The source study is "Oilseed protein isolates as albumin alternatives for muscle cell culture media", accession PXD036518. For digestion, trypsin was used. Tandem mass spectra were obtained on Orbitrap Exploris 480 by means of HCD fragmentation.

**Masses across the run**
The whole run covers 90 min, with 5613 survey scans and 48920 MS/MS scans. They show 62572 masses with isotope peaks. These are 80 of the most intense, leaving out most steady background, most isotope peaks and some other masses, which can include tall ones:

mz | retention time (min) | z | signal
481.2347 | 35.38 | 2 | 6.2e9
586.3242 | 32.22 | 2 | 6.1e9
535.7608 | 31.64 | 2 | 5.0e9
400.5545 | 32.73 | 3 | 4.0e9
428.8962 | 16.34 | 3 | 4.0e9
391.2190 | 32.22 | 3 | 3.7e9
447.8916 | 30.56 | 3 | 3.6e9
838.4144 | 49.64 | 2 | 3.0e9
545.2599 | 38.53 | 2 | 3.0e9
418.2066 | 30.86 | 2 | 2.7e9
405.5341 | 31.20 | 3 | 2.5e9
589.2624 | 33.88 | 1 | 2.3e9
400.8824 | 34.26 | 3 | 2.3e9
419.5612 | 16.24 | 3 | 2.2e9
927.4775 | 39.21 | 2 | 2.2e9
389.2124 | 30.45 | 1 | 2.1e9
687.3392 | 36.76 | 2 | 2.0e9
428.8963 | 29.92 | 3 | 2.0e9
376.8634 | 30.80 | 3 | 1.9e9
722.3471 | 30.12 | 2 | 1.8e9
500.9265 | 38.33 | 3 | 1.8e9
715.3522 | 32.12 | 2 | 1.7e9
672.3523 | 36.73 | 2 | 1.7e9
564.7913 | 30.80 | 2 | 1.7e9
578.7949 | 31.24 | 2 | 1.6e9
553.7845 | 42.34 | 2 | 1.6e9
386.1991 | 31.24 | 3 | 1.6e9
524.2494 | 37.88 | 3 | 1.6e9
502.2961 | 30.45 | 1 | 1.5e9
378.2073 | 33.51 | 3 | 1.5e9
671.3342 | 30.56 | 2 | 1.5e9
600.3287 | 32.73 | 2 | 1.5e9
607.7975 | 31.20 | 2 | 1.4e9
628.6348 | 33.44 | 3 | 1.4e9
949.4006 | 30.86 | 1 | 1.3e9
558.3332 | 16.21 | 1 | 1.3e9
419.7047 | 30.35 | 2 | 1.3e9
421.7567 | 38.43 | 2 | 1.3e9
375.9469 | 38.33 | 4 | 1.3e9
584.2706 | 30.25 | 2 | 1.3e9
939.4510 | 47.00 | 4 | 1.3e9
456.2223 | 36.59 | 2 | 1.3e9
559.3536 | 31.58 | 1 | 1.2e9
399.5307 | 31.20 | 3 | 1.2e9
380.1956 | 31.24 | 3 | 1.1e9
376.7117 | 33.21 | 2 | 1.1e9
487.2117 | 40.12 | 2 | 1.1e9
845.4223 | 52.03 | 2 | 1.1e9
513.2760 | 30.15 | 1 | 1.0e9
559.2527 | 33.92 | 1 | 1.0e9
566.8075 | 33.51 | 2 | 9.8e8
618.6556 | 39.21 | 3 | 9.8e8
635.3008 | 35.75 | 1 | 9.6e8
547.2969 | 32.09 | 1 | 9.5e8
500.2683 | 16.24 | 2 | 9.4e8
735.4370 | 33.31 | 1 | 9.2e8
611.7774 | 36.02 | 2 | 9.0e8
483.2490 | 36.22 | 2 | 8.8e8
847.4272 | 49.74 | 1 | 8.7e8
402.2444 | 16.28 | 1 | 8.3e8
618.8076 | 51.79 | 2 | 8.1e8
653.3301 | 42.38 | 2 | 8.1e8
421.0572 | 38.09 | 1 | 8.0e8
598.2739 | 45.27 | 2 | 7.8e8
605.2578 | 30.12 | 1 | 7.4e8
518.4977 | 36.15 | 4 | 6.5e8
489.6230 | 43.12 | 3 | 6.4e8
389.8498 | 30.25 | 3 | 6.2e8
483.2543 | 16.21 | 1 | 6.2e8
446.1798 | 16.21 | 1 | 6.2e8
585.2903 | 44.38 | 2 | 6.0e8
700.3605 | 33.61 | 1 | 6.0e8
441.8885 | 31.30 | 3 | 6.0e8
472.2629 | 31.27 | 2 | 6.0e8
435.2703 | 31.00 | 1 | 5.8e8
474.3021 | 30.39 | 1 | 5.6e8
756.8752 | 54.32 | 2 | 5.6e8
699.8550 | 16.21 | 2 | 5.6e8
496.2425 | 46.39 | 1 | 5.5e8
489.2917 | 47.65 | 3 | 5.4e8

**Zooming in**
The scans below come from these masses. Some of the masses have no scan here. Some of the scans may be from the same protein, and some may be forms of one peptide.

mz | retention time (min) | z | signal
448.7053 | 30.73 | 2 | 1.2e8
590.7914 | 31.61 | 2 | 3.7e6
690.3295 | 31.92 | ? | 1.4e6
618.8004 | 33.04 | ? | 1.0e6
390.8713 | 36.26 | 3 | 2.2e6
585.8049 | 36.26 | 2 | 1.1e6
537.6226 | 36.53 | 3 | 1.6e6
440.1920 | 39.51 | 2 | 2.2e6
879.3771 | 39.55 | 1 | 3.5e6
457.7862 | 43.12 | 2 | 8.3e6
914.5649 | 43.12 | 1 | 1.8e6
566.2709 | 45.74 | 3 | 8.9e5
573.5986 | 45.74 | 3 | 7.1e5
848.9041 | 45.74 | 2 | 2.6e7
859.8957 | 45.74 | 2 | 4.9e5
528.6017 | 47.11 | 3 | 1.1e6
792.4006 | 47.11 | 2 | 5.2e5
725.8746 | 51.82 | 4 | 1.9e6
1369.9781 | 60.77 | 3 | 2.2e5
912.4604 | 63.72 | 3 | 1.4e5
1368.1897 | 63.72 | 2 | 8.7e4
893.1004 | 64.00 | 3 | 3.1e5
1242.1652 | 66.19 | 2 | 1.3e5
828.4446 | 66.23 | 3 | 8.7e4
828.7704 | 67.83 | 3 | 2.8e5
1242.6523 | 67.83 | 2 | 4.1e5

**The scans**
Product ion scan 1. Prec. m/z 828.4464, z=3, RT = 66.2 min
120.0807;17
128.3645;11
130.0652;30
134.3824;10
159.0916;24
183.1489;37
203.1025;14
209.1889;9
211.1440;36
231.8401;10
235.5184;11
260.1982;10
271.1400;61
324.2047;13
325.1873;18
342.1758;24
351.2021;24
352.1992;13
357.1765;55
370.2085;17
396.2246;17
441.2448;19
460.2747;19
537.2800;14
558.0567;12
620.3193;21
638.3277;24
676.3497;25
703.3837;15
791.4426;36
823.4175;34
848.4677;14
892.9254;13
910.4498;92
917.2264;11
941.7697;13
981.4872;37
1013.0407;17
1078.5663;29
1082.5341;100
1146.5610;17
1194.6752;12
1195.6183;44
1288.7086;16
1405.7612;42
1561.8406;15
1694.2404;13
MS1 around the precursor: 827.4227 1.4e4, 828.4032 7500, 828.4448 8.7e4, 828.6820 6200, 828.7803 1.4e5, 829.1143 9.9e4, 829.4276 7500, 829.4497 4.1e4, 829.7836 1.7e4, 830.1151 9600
Assignment: VNGVAPGPVWTPLITASFSEEAIK
Conf.: firm, 99%
Peaks accounted for:
| m/z | ion |
|---|---|
| 120.0807 | Imm-F |
| 159.0916 | Imm-W |
| 183.1489 | internal PL-CO |
| 211.1440 | internal PL |
| 260.1982 | y2 |
| 271.1400 | b3 |
| 325.1873 | internal GVAP |
| 342.1758 | internal NGVA |
| 351.2021 | internal PGPV |
| 352.1992 | b4-H2O |
| 370.2085 | b4 |
| 441.2448 | b5 |
| 460.2747 | y4 |
| 537.2800 | internal PGPVW |
| 638.3277 | internal PGPVWT |
| 676.3497 | y6 |
| 703.3837 | y13^2 |
| 791.4426 | b9 |
| 823.4175 | y7 |
| 910.4498 | y8 |
| 981.4872 | y9 |
| 1013.0407 | y19-H2O^2 |
| 1078.5663 | b11 |
| 1082.5341 | y10 |
| 1195.6183 | y11 |
| 1288.7086 | b13 |
| 1405.7612 | y13 |

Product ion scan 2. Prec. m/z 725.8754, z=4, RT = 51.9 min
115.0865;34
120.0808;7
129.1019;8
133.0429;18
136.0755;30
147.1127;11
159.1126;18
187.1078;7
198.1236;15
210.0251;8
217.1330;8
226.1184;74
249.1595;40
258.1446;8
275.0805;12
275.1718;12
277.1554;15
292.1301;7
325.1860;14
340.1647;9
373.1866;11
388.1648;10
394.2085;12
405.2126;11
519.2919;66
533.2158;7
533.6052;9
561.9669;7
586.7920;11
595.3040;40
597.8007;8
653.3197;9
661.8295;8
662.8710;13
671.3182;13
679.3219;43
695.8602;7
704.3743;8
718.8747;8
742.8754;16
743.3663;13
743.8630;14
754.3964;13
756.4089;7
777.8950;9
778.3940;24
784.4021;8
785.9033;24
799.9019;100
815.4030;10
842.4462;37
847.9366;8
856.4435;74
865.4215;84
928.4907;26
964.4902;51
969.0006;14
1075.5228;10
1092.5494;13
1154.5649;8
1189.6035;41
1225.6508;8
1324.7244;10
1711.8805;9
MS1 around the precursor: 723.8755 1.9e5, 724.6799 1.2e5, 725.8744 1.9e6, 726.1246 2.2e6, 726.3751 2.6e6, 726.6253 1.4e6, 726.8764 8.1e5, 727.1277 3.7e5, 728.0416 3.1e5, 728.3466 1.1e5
Assignment: no confident match

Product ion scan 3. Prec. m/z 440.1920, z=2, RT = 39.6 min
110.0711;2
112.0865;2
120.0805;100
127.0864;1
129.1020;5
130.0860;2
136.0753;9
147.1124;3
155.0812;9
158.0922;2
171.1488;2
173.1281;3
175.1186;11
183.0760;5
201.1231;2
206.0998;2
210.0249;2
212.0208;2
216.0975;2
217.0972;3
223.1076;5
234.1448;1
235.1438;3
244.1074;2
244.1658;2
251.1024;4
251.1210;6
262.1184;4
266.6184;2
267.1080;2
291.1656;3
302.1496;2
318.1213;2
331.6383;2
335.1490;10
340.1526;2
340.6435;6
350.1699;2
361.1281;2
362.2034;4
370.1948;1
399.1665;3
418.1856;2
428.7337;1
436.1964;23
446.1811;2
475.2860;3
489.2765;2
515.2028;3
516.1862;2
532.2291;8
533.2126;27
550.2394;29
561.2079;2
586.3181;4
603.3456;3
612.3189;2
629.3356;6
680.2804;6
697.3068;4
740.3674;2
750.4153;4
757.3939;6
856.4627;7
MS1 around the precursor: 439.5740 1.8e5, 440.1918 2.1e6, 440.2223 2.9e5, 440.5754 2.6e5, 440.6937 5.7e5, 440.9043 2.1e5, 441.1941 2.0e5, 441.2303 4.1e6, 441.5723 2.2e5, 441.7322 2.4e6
Assignment: (pyro)-QAFNTC(cam)R
Conf.: firm, 99%
Peaks accounted for:
| m/z | ion |
|---|---|
| 112.0865 | Imm-R-NH3 |
| 120.0805 | Imm-F |
| 155.0812 | a2 |
| 158.0922 | y1-NH3 |
| 175.1186 | y1 |
| 183.0760 | b2 |
| 216.0975 | internal NT |
| 262.1184 | internal FN |
| 266.6184 | y4-H2O^2 |
| 267.1080 | y4-NH3^2 |
| 302.1496 | a3 |
| 318.1213 | y2-NH3 |
| 335.1490 | y2 |
| 340.1526 | y5-H2O^2 |
| 340.6435 | y5-NH3^2 |
| 418.1856 | y3-H2O |
| 436.1964 | y3 |
| 532.2291 | y4-H2O |
| 533.2126 | y4-NH3 |
| 550.2394 | y4 |
| 680.2804 | y5-NH3 |
| 697.3068 | y5 |

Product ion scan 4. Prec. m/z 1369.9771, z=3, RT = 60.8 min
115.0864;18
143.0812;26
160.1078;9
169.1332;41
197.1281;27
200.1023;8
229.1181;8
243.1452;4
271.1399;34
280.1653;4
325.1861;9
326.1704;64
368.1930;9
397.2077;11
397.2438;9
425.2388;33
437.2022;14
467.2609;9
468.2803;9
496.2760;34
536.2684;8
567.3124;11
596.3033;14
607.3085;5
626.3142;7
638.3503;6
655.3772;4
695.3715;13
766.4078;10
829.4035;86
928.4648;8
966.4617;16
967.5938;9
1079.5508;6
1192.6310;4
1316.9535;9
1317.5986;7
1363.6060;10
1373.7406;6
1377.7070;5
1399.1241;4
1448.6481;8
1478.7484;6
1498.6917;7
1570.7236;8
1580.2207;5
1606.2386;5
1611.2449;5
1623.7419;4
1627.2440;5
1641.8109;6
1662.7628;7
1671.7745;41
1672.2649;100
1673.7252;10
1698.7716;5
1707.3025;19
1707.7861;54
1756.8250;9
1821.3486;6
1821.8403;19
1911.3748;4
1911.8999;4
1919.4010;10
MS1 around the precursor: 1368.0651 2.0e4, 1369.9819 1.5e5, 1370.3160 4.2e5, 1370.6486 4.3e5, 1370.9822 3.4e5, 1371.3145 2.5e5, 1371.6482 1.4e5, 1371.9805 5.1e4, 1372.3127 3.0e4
Assignment: AAQPVEVAPSYVFLAC(cam)EHC(cam)SSYYTGQILHPN(deam)GGSIVNA
Conf.: fair, 65%
Other contenders: AAQPVEVAPSYVFLAC(cam)EHC(cam)SSYYTGQILHPNGGSIVN(deam)A [speculative, 20%]
Peaks accounted for, assuming the first:
| m/z | ion |
|---|---|
| 115.0864 | a2 |
| 143.0812 | b2 |
| 243.1452 | a3 |
| 271.1399 | b3 |
| 325.1861 | internal QPV |
| 326.1704 | internal PVE |
| 368.1930 | b4 |
| 397.2077 | internal EVAP |
| 425.2388 | internal PVEV |
| 467.2609 | b5 |
| 496.2760 | internal PVEVA |
| 596.3033 | b6 |
| 695.3715 | b7 |
| 766.4078 | b8 |
| 829.4035 | y9 |
| 966.4617 | y10 |
| 1079.5508 | y11 |
| 1192.6310 | y12 |
| 1377.7070 | y14 |
| 1448.6481 | y26^2 |
| 1478.7484 | y15 |
| 1570.7236 | y28-H2O^2 |
| 1641.8109 | y16 |
| 1662.7628 | y30-H2O^2 |
| 1671.7745 | y30^2 |
| 1672.2649 | y30^2 iso1 |
| 1698.7716 | y31-NH3^2 |
| 1756.8250 | y32^2 |
| 1821.3486 | y33^2 |
| 1821.8403 | y33^2 iso1 |
| 1919.4010 | y35^2 |

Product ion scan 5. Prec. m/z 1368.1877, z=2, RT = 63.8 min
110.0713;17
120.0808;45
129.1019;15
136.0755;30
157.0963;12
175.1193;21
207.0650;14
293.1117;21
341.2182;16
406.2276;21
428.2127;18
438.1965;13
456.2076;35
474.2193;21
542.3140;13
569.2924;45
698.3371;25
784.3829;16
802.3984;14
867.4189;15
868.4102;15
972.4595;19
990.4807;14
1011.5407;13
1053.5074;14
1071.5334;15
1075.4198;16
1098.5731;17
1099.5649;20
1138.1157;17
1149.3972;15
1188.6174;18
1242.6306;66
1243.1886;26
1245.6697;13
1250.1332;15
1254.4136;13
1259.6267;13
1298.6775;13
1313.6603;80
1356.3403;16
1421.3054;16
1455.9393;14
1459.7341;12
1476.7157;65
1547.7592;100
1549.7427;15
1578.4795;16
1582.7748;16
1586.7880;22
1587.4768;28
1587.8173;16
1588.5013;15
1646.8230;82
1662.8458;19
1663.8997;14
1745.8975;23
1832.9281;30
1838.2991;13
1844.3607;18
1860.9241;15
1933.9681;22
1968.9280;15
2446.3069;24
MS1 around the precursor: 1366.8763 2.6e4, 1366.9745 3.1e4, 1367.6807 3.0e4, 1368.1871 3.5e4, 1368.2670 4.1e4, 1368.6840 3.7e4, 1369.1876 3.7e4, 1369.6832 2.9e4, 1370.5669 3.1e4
Assignment: EGSSIINTTSVVAYAGSSSLLEYASTK
Conf.: firm, 99%
Peaks accounted for:
| m/z | ion |
|---|---|
| 129.1019 | y1-H2O |
| 136.0755 | Imm-Y |
| 293.1117 | internal EY |
| 341.2182 | internal IIN |
| 406.2276 | y4 |
| 456.2076 | b5-H2O |
| 474.2193 | b5 |
| 569.2924 | y5 |
| 698.3371 | y6 |
| 784.3829 | b8-H2O |
| 802.3984 | b8 |
| 972.4595 | b10-H2O |
| 990.4807 | b10 |
| 1011.5407 | y9 |
| 1071.5334 | b11-H2O |
| 1098.5731 | y10 |
| 1188.6174 | b12 |
| 1242.6306 | y12 |
| 1259.6267 | b13 |
| 1313.6603 | y13 |
| 1476.7157 | y14 |
| 1547.7592 | y15 |
| 1646.8230 | y16 |
| 1745.8975 | y17 |
| 1832.9281 | y18 |
| 1933.9681 | y19 |

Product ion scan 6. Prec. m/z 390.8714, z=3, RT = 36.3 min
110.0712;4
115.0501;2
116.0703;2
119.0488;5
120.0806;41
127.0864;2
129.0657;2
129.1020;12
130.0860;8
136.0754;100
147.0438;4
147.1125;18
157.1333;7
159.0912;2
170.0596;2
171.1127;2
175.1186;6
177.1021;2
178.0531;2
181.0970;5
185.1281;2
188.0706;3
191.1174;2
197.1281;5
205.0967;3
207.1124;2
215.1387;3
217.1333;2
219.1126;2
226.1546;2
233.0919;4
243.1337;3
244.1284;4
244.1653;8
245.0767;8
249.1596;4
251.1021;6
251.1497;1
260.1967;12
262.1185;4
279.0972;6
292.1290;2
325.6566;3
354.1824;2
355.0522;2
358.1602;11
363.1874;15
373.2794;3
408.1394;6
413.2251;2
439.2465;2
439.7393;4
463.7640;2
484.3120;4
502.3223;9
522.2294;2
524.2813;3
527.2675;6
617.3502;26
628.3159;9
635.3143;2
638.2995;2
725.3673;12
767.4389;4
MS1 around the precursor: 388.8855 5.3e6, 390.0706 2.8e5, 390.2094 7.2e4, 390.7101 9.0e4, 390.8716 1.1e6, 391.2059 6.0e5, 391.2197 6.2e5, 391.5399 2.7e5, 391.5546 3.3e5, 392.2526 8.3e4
Assignment: GGFALPTNTHR
Conf.: firm, 99%
Peaks accounted for:
| m/z | ion |
|---|---|
| 110.0712 | Imm-H |
| 115.0501 | b2 |
| 120.0806 | Imm-F |
| 175.1186 | y1 |
| 262.1185 | b3 |
| 354.1824 | y6-H2O^2 |
| 363.1874 | y6^2 |
| 413.2251 | y3 |
| 527.2675 | y4 |
| 628.3159 | y5 |
| 725.3673 | y6 |

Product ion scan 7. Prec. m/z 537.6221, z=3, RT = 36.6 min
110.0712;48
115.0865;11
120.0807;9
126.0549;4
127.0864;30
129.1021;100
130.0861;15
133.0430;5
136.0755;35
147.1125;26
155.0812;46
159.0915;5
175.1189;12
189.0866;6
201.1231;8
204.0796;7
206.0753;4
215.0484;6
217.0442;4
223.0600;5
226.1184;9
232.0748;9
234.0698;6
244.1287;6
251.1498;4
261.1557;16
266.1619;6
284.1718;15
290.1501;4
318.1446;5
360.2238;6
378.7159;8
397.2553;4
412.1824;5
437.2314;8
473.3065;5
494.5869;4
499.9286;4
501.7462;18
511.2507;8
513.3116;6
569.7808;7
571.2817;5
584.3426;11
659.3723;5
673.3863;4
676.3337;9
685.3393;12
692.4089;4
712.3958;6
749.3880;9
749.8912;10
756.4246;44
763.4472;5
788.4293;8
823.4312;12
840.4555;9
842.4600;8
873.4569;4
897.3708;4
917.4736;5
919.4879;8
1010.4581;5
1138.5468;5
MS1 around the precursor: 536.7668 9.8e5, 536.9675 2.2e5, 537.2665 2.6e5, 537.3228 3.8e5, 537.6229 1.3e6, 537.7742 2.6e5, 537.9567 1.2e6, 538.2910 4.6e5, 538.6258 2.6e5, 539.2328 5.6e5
Assignment: IKEVSHEWELVNK
Conf.: firm, 99%
Peaks accounted for:
| m/z | ion |
|---|---|
| 110.0712 | Imm-H |
| 129.1021 | y1-H2O |
| 130.0861 | y1-NH3 |
| 147.1125 | y1 |
| 159.0915 | Imm-W |
| 244.1287 | y2-NH3 |
| 261.1557 | y2 |
| 360.2238 | y3 |
| 473.3065 | y4 |
| 499.9286 | y12^3 |
| 569.7808 | b9^2 |
| 571.2817 | y9^2 |
| 584.3426 | y5-H2O |
| 676.3337 | y11-H2O^2 |
| 685.3393 | y11^2 |
| 749.3880 | y12^2 |
| 749.8912 | y12^2 iso1 |
| 788.4293 | y6 |
| 823.4312 | b7 |
| 917.4736 | y7 |
| 1138.5468 | b9 |

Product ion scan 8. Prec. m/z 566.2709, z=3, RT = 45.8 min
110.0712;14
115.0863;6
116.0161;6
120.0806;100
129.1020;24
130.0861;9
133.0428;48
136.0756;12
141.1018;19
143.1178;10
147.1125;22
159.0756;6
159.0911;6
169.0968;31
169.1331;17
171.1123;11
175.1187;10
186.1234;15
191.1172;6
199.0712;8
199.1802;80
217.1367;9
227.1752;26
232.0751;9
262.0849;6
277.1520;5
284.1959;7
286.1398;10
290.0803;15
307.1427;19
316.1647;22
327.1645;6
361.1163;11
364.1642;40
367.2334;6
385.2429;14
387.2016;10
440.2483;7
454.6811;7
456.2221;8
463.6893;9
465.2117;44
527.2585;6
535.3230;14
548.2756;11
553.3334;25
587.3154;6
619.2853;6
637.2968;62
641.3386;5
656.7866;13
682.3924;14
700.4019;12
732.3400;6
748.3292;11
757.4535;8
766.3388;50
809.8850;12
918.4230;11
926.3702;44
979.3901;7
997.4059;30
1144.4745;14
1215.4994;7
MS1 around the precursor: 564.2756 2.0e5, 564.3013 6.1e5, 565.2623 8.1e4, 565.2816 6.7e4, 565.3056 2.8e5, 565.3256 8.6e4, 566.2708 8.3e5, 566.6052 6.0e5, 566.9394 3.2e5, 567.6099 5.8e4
Assignment: IIGTPAFAC(cam)EATTGC(cam)K
Conf.: firm, 99%
Peaks accounted for:
| m/z | ion |
|---|---|
| 120.0806 | Imm-F |
| 129.1020 | y1-H2O |
| 130.0861 | y1-NH3 |
| 133.0428 | Imm-C(cam) |
| 141.1018 | internal PA-CO |
| 143.1178 | internal IG-CO |
| 147.1125 | y1 |
| 159.0756 | internal GT |
| 169.0968 | internal PA |
| 171.1123 | internal IG |
| 199.1802 | a2 |
| 227.1752 | b2 |
| 232.0751 | internal AC(cam) |
| 262.0849 | internal C(cam)E-CO |
| 284.1959 | b3 |
| 290.0803 | internal C(cam)E |
| 307.1427 | y2 |
| 316.1647 | internal PAF |
| 327.1645 | internal GTPA |
| 361.1163 | internal AC(cam)E |
| 364.1642 | y3 |
| 367.2334 | b4-H2O |
| 385.2429 | b4 |
| 387.2016 | internal PAFA |
| 454.6811 | y8-H2O^2 |
| 463.6893 | y8^2 |
| 465.2117 | y4 |
| 535.3230 | b6-H2O |
| 553.3334 | b6 |
| 619.2853 | y6-H2O |
| 637.2968 | y6 |
| 656.7866 | y12^2 |
| 682.3924 | b7-H2O |
| 700.4019 | b7 |
| 748.3292 | y7-H2O |
| 766.3388 | y7 |
| 926.3702 | y8 |
| 979.3901 | y9-H2O |
| 997.4059 | y9 |
| 1144.4745 | y10 |

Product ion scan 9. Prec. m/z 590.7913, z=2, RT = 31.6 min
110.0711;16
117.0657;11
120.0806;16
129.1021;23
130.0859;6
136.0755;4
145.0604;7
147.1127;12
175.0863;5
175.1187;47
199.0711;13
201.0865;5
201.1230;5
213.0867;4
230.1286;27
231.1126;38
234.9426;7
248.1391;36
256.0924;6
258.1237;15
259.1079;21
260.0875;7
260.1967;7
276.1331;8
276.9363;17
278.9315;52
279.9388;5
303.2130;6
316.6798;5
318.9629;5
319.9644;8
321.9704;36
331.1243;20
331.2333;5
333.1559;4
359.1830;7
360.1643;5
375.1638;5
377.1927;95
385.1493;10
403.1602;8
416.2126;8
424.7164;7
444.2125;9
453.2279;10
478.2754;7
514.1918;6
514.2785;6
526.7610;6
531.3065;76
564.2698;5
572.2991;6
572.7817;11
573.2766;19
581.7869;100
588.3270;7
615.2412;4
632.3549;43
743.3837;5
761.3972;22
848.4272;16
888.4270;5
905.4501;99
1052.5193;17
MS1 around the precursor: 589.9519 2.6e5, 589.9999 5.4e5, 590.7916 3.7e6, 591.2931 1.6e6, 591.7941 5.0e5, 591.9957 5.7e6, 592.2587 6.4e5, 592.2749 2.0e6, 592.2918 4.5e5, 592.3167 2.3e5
Assignment: QFGSETPMKR
Conf.: firm, 99%
Peaks accounted for:
| m/z | ion |
|---|---|
| 117.0657 | internal GS-CO |
| 120.0806 | Imm-F |
| 145.0604 | internal GS |
| 175.1187 | y1 |
| 248.1391 | a2 |
| 258.1237 | b2-H2O |
| 259.1079 | b2-NH3 |
| 276.1331 | b2 |
| 303.2130 | y2 |
| 316.6798 | y5^2 |
| 333.1559 | b3 |
| 403.1602 | b4-NH3 |
| 424.7164 | y7^2 |
| 453.2279 | y8^2 |
| 514.2785 | y4-NH3 |
| 526.7610 | y9^2 |
| 531.3065 | y4 |
| 581.7869 | precursor-H2O^2 |
| 632.3549 | y5 |
| 743.3837 | y6-H2O |
| 761.3972 | y6 |
| 848.4272 | y7 |
| 888.4270 | y8-NH3 |
| 905.4501 | y8 |
| 1052.5193 | y9 |

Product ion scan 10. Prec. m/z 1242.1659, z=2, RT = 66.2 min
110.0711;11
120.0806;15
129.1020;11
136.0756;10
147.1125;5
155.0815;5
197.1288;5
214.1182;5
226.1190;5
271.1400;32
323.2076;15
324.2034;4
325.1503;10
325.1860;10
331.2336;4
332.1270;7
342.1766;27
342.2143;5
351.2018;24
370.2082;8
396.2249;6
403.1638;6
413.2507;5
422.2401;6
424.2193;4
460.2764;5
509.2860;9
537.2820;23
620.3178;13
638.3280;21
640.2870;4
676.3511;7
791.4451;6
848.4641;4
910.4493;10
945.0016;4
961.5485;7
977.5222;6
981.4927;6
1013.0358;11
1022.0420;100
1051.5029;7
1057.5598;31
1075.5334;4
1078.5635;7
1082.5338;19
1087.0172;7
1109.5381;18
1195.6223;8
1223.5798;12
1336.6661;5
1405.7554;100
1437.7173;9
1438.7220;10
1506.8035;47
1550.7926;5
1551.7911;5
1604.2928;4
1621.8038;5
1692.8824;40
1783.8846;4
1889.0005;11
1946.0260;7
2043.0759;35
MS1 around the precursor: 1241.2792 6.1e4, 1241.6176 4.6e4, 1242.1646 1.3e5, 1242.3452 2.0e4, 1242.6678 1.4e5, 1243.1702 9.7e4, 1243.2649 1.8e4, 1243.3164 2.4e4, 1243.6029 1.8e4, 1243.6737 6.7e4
The same neutral mass as scan 1, at another charge and at about the same time. Recurring here: scan 1's b11, y4, y6, y8, y9, y10, y11 and y13.
Assignment: VNGVAPGPVWTPLITASFSEEAIK
Conf.: firm, 99%
Peaks accounted for:
| m/z | ion |
|---|---|
| 120.0806 | Imm-F |
| 129.1020 | y1-H2O |
| 147.1125 | y1 |
| 155.0815 | internal PG |
| 197.1288 | internal PV |
| 214.1182 | b2 |
| 226.1190 | internal APG |
| 271.1400 | b3 |
| 325.1860 | internal GVAP |
| 331.2336 | y3 |
| 342.1766 | internal NGVA |
| 342.2143 | a4 |
| 351.2018 | internal PGPV |
| 370.2082 | b4 |
| 424.2193 | b5-NH3 |
| 460.2764 | y4 |
| 537.2820 | internal PGPVW |
| 638.3280 | internal PGPVWT |
| 676.3511 | y6 |
| 791.4451 | b9 |
| 910.4493 | y8 |
| 945.0016 | y17^2 |
| 977.5222 | b10 |
| 981.4927 | y9 |
| 1013.0358 | y19-H2O^2 |
| 1022.0420 | y19^2 |
| 1057.5598 | y20^2 |
| 1078.5635 | b11 |
| 1082.5338 | y10 |
| 1195.6223 | y11 |
| 1405.7554 | y13 |
| 1506.8035 | y14 |
| 1692.8824 | y15 |
| 1889.0005 | y17 |
| 1946.0260 | y18 |
| 2043.0759 | y19 |

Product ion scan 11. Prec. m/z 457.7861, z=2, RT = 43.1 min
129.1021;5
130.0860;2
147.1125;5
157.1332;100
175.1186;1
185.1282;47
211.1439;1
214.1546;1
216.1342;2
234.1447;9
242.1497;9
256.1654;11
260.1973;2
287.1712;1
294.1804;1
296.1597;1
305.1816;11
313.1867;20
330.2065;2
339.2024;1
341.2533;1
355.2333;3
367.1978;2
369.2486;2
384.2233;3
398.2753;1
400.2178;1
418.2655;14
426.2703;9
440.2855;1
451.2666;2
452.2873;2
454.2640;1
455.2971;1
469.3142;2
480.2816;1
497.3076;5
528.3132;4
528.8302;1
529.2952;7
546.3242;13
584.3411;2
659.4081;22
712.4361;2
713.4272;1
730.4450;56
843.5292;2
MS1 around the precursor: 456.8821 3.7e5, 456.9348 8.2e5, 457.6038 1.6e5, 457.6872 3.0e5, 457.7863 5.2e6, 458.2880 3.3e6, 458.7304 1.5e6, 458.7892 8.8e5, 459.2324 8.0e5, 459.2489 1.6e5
Assignment: ALALQLASK
Conf.: firm, 99%
Peaks accounted for:
| m/z | ion |
|---|---|
| 129.1021 | y1-H2O |
| 130.0860 | y1-NH3 |
| 147.1125 | y1 |
| 157.1332 | a2 |
| 185.1282 | b2 |
| 214.1546 | internal LQ-CO |
| 216.1342 | y2-H2O |
| 234.1447 | y2 |
| 242.1497 | internal LQ |
| 256.1654 | b3 |
| 287.1712 | y3-H2O |
| 305.1816 | y3 |
| 313.1867 | internal ALQ |
| 330.2065 | y6^2 |
| 341.2533 | a4 |
| 355.2333 | internal LQL |
| 369.2486 | b4 |
| 400.2178 | internal QLAS |
| 418.2655 | y4 |
| 426.2703 | internal LALQ |
| 469.3142 | a5 |
| 480.2816 | b5-NH3 |
| 497.3076 | b5 |
| 528.3132 | y5-H2O |
| 529.2952 | y5-NH3 |
| 546.3242 | y5 |
| 659.4081 | y6 |
| 712.4361 | y7-H2O |
| 730.4450 | y7 |
| 843.5292 | y8 |

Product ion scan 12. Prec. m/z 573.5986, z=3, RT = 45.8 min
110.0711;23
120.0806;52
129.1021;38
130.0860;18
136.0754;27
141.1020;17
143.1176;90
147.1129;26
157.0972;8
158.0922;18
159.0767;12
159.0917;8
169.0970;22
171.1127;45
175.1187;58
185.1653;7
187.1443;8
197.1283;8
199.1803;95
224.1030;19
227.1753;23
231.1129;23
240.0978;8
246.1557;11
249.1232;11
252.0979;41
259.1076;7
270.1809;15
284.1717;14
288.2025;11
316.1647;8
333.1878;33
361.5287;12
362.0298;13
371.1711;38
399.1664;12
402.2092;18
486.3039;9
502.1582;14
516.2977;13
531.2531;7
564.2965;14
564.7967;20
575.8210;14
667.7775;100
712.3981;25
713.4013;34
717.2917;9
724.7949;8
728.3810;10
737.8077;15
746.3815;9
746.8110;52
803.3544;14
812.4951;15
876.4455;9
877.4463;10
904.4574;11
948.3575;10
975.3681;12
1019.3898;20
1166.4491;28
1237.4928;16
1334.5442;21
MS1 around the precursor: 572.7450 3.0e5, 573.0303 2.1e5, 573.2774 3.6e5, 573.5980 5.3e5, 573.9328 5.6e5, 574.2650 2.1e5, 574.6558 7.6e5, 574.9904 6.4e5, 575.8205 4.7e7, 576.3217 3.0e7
Relative to scan 8, this peptide measures about 21.98 Da heavier. Recurring here: scan 8's b2 and y1. Shifted by that mass, divided by the ion's charge: scan 8's y8 to 948.3575, y9 to 1019.3898, y10 to 1166.4491, y12^2 to 667.7775.
Assignment: IIGTPAFAC(cam)EATTGC(cam)K + a sodium ion in place of a proton (+21.982 Da) (site open)
Conf.: good, 90%
Peaks accounted for:
| m/z | ion |
|---|---|
| 120.0806 | Imm-F |
| 129.1021 | y1-H2O |
| 130.0860 | y1-NH3 |
| 147.1129 | y1 |
| 199.1803 | a2 |
| 224.1030 | y4-H2O^2 |
| 227.1753 | b2 |
| 316.1647 | internal PAF |
| 667.7775 | y12^2 |
| 737.8077 | y14-H2O^2 |
| 746.8110 | y14^2 |
| 803.3544 | y15^2 |
| 948.3575 | y8 |
| 1019.3898 | y9 |
| 1166.4491 | y10 |
| 1237.4928 | y11 |
| 1334.5442 | y12 |

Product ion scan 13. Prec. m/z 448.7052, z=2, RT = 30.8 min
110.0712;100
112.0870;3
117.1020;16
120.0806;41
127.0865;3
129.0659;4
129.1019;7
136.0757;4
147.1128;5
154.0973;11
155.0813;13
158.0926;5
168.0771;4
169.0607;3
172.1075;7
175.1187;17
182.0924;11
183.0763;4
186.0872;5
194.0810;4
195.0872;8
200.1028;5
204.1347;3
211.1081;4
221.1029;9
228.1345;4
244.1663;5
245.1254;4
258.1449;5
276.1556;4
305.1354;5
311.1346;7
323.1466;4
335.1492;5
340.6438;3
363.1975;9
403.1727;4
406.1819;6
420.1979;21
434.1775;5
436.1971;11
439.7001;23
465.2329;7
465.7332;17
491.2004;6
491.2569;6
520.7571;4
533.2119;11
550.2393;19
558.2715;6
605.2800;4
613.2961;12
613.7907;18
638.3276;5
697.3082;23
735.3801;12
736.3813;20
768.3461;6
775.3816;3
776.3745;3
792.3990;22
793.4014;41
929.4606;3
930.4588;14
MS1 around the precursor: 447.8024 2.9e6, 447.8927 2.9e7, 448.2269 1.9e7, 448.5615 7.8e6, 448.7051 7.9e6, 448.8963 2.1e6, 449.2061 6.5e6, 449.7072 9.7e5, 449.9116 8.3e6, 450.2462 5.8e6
Against scan 3, this peptide measures about 17.03 Da heavier. Recurring here: that scan's y1, y2, y3, y4 and y5. Moved by the same mass: that scan's b2 to 200.1028.
Assignment: QAFNTC(cam)R
Conf.: firm, 99%
Peaks accounted for:
| m/z | ion |
|---|---|
| 112.0870 | Imm-R-NH3 |
| 120.0806 | Imm-F |
| 158.0926 | y1-NH3 |
| 172.1075 | a2 |
| 175.1187 | y1 |
| 182.0924 | b2-H2O |
| 183.0763 | b2-NH3 |
| 200.1028 | b2 |
| 335.1492 | y2 |
| 340.6438 | y5-NH3^2 |
| 436.1971 | y3 |
| 439.7001 | precursor-H2O^2 |
| 533.2119 | y4-NH3 |
| 550.2393 | y4 |
| 697.3082 | y5 |
| 768.3461 | y6 |
Probably mixed in: VQGQHGPFQSTR, 3+, precursor 447.89. Ions: b2 228.1345, y3 363.1975, y4 491.2569, y5 638.3276, y6 735.3801, y7 792.3990, y8 929.4606

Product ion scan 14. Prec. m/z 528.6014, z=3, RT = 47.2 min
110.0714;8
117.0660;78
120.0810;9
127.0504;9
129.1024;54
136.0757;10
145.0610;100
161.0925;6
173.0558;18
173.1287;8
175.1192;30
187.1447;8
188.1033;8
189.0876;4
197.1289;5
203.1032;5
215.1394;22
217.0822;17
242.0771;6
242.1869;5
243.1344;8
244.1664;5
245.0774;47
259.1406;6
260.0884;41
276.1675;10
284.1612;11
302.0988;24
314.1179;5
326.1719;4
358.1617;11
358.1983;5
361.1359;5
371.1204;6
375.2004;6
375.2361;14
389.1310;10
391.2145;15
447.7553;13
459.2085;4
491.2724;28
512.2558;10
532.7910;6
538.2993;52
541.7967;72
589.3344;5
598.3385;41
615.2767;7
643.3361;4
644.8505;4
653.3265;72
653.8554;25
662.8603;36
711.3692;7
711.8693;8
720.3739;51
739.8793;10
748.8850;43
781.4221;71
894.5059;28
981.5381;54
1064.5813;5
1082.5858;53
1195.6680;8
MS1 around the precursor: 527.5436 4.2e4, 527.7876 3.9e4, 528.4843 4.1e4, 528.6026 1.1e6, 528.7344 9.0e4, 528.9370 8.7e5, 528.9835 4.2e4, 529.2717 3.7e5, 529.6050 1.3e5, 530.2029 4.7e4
Assignment: SGDELTSLKDYVTR
Conf.: good, 95%
Peaks accounted for:
| m/z | ion |
|---|---|
| 117.0660 | a2 |
| 127.0504 | b2-H2O |
| 136.0757 | Imm-Y |
| 145.0610 | b2 |
| 161.0925 | internal TS-CO |
| 173.0558 | internal GD |
| 175.1192 | y1 |
| 187.1447 | internal LT-CO |
| 189.0876 | internal TS |
| 197.1289 | internal LT-H2O |
| 215.1394 | internal LT |
| 217.0822 | internal DE-CO |
| 242.0771 | b3-H2O |
| 242.1869 | internal LK |
| 243.1344 | internal EL |
| 245.0774 | internal DE |
| 259.1406 | y2-NH3 |
| 260.0884 | b3 |
| 276.1675 | y2 |
| 302.0988 | internal GDE |
| 358.1617 | internal DEL |
| 361.1359 | a4 |
| 371.1204 | b4-H2O |
| 375.2361 | y3 |
| 389.1310 | b4 |
| 391.2145 | y6^2 |
| 447.7553 | y7^2 |
| 459.2085 | internal DELT |
| 491.2724 | y8^2 |
| 532.7910 | y9-H2O^2 |
| 538.2993 | y4 |
| 541.7967 | y9^2 |
| 589.3344 | y10-H2O^2 |
| 598.3385 | y10^2 |
| 653.3265 | y5 |
| 653.8554 | y11-H2O^2 |
| 662.8603 | y11^2 |
| 711.3692 | y12-H2O^2 |
| 711.8693 | y12-H2O^2 iso1 |
| 720.3739 | y12^2 |
| 739.8793 | y13-H2O^2 |
| 748.8850 | y13^2 |
| 781.4221 | y6 |
| 894.5059 | y7 |
| 981.5381 | y8 |
| 1064.5813 | y9-H2O |
| 1082.5858 | y9 |
| 1195.6680 | y10 |

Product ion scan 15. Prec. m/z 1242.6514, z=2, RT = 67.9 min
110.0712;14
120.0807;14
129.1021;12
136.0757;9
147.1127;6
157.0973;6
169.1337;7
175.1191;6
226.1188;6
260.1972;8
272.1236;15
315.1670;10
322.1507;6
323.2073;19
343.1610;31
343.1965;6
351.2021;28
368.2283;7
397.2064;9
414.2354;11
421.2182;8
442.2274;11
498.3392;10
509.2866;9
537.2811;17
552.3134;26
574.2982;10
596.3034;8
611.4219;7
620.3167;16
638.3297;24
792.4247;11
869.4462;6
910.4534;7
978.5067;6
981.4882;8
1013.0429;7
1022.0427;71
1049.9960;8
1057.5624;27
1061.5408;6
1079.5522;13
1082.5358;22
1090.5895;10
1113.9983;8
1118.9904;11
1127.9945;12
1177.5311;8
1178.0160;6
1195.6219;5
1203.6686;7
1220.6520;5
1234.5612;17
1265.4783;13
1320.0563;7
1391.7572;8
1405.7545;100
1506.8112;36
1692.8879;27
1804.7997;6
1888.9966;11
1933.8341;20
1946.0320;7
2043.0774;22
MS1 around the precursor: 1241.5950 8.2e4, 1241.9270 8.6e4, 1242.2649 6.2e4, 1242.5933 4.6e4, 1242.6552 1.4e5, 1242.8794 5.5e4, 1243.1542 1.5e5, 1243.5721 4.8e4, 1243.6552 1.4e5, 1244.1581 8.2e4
Against scan 1, the neutral mass is about 0.97 Da heavier. The peaks in common include that scan's y2, y8, y9, y10, y11 and y13. Shifted by that mass: that scan's b5 to 442.2274, b9 to 792.4247, b11 to 1079.5522.
Assignment: VN(deam)GVAPGPVWTPLITASFSEEAIK
Conf.: good, 95%
Peaks accounted for:
| m/z | ion |
|---|---|
| 120.0807 | Imm-F |
| 129.1021 | y1-H2O |
| 147.1127 | y1 |
| 157.0973 | internal GV |
| 226.1188 | internal APG |
| 260.1972 | y2 |
| 272.1236 | b3 |
| 343.1610 | internal N(deam)GVA |
| 351.2021 | internal PGPV |
| 414.2354 | a5 |
| 442.2274 | b5 |
| 537.2811 | internal PGPVW |
| 596.3034 | b7 |
| 638.3297 | internal PGPVWT |
| 792.4247 | b9 |
| 910.4534 | y8 |
| 978.5067 | b10 |
| 981.4882 | y9 |
| 1013.0429 | y19-H2O^2 |
| 1022.0427 | y19^2 |
| 1057.5624 | y20^2 |
| 1061.5408 | b11-H2O |
| 1079.5522 | b11 |
| 1082.5358 | y10 |
| 1195.6219 | y11 |
| 1405.7545 | y13 |
| 1506.8112 | y14 |
| 1692.8879 | y15 |
| 1888.9966 | y17 |
| 1946.0320 | y18 |
| 2043.0774 | y19 |

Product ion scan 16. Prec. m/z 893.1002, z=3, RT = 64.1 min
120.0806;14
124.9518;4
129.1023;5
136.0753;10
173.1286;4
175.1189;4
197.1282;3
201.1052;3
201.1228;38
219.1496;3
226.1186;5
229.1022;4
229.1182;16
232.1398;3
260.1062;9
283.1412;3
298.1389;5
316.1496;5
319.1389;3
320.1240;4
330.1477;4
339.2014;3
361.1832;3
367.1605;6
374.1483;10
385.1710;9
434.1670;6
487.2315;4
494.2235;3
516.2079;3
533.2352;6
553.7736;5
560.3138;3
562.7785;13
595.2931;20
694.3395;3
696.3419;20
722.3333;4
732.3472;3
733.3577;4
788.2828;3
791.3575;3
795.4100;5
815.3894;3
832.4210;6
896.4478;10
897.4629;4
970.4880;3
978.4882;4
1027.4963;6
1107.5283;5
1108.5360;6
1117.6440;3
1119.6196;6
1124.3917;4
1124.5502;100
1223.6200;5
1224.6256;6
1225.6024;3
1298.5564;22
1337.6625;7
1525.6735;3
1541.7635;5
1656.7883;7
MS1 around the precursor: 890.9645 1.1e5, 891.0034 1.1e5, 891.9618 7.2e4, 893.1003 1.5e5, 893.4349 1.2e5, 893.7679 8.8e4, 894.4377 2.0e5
Assignment: DLSSYGVSLVDGFNVPMTVTPHEGR
Conf.: firm, 99%
Peaks accounted for:
| m/z | ion |
|---|---|
| 120.0806 | Imm-F |
| 136.0753 | Imm-Y |
| 175.1189 | y1 |
| 197.1282 | internal VP |
| 201.1052 | internal PM-CO |
| 201.1228 | a2 |
| 229.1022 | internal PM |
| 229.1182 | b2 |
| 232.1398 | y2 |
| 298.1389 | b3-H2O |
| 316.1496 | b3 |
| 319.1389 | internal GFN |
| 320.1240 | internal DGF |
| 330.1477 | internal PMT |
| 361.1832 | y3 |
| 385.1710 | b4-H2O |
| 434.1670 | internal DGFN |
| 553.7736 | y10-H2O^2 |
| 562.7785 | y10^2 |
| 595.2931 | y5 |
| 694.3395 | a7 |
| 696.3419 | y6 |
| 722.3333 | b7 |
| 791.3575 | b8-H2O |
| 795.4100 | y7 |
| 978.4882 | y18^2 |
| 1027.4963 | y9 |
| 1107.5283 | y10-NH3 |
| 1108.5360 | y10-NH3 iso1 |
| 1124.5502 | y10 |
| 1223.6200 | y11 |
| 1224.6256 | y11 iso1 |
| 1337.6625 | y12 |
| 1541.7635 | y14 |
| 1656.7883 | y15 |

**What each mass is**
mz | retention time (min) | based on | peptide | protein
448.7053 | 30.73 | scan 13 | QAFNTC(cam)R | Acidic protein (A0ABQ8EQS2)
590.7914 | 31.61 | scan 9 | QFGSETPMKR | 3-oxoacyl-[acyl-carrier-protein] reductase (A0ABQ8DEQ3)
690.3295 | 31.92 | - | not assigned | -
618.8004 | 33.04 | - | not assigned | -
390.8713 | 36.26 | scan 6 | GGFALPTNTHR | hypothetical protein (A0A816JQI5)
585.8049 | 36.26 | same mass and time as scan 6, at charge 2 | GGFALPTNTHR | hypothetical protein (A0A816JQI5)
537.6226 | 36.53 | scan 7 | IKEVSHEWELVNK | hypothetical protein (A0A816WS34)
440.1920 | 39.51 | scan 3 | (pyro)-QAFNTC(cam)R | Acidic protein (A0ABQ8EQS2)
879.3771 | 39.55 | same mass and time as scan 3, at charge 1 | (pyro)-QAFNTC(cam)R | Acidic protein (A0ABQ8EQS2)
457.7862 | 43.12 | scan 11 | ALALQLASK | 3-oxoacyl-[acyl-carrier-protein] reductase (A0ABQ8DEQ3)
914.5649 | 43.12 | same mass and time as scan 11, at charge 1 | ALALQLASK | 3-oxoacyl-[acyl-carrier-protein] reductase (A0ABQ8DEQ3)
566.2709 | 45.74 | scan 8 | IIGTPAFAC(cam)EATTGC(cam)K | Acidic protein (A0ABQ8EQS2)
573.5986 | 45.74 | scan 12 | IIGTPAFAC(cam)EATTGC(cam)K + a sodium ion in place of a proton (+21.982 Da) (site open) | Acidic protein (A0ABQ8EQS2)
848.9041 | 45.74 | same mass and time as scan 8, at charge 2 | IIGTPAFAC(cam)EATTGC(cam)K | Acidic protein (A0ABQ8EQS2)
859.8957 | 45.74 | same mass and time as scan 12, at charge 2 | IIGTPAFAC(cam)EATTGC(cam)K and a sodium ion in place of a proton (+21.982 Da), position not fixed by the fragments | Acidic protein (A0ABQ8EQS2)
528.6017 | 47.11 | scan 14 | SGDELTSLKDYVTR | hypothetical protein (A0A816WS34)
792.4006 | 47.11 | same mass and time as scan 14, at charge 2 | SGDELTSLKDYVTR | hypothetical protein (A0A816WS34)
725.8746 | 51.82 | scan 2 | not assigned | -
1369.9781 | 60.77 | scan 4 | AAQPVEVAPSYVFLAC(cam)EHC(cam)SSYYTGQILHPN(deam)GGSIVNA (uncertain) | 3-oxoacyl-[acyl-carrier-protein] reductase (A0ABQ8DEQ3), if the peptide is right
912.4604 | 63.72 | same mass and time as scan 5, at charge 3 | EGSSIINTTSVVAYAGSSSLLEYASTK | 3-oxoacyl-[acyl-carrier-protein] reductase (A0ABQ8DEQ3)
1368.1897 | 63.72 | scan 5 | EGSSIINTTSVVAYAGSSSLLEYASTK | 3-oxoacyl-[acyl-carrier-protein] reductase (A0ABQ8DEQ3)
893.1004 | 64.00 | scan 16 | DLSSYGVSLVDGFNVPMTVTPHEGR | hypothetical protein (A0A816JQI5)
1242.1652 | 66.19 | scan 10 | VNGVAPGPVWTPLITASFSEEAIK | 3-oxoacyl-[acyl-carrier-protein] reductase (A0ABQ8DEQ3)
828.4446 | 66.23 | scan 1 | VNGVAPGPVWTPLITASFSEEAIK | 3-oxoacyl-[acyl-carrier-protein] reductase (A0ABQ8DEQ3)
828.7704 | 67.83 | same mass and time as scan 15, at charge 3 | VN(deam)GVAPGPVWTPLITASFSEEAIK | 3-oxoacyl-[acyl-carrier-protein] reductase (A0ABQ8DEQ3)
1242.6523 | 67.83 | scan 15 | VN(deam)GVAPGPVWTPLITASFSEEAIK | 3-oxoacyl-[acyl-carrier-protein] reductase (A0ABQ8DEQ3)

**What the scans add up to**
- Scans 1, 5, 9, 10, 11 and 15: 4 peptides of 3-oxoacyl-[acyl-carrier-protein] reductase (HID58_020109, A0ABQ8DEQ3). These scans cover residues 171-197, 206-214 and 218-251 of its 289 residues. Scan 4 may belong here too.
- Scans 3, 8, 12 and 13: 2 peptides of Acidic protein (HID58_003659, A0ABQ8EQS2). These scans cover residues 40-62 of its 139 residues.
- Scans 6 and 16: 2 peptides of hypothetical protein (DARMORV10_C04P57980.1, A0A816JQI5). These scans cover residues 89-99 and 161-185 of its 283 residues.
- Scans 7 and 14: 2 peptides of hypothetical protein (DARMORV10_A02P09460.1, A0A816WS34). These scans cover residues 250-262 and 440-453 of its 698 residues.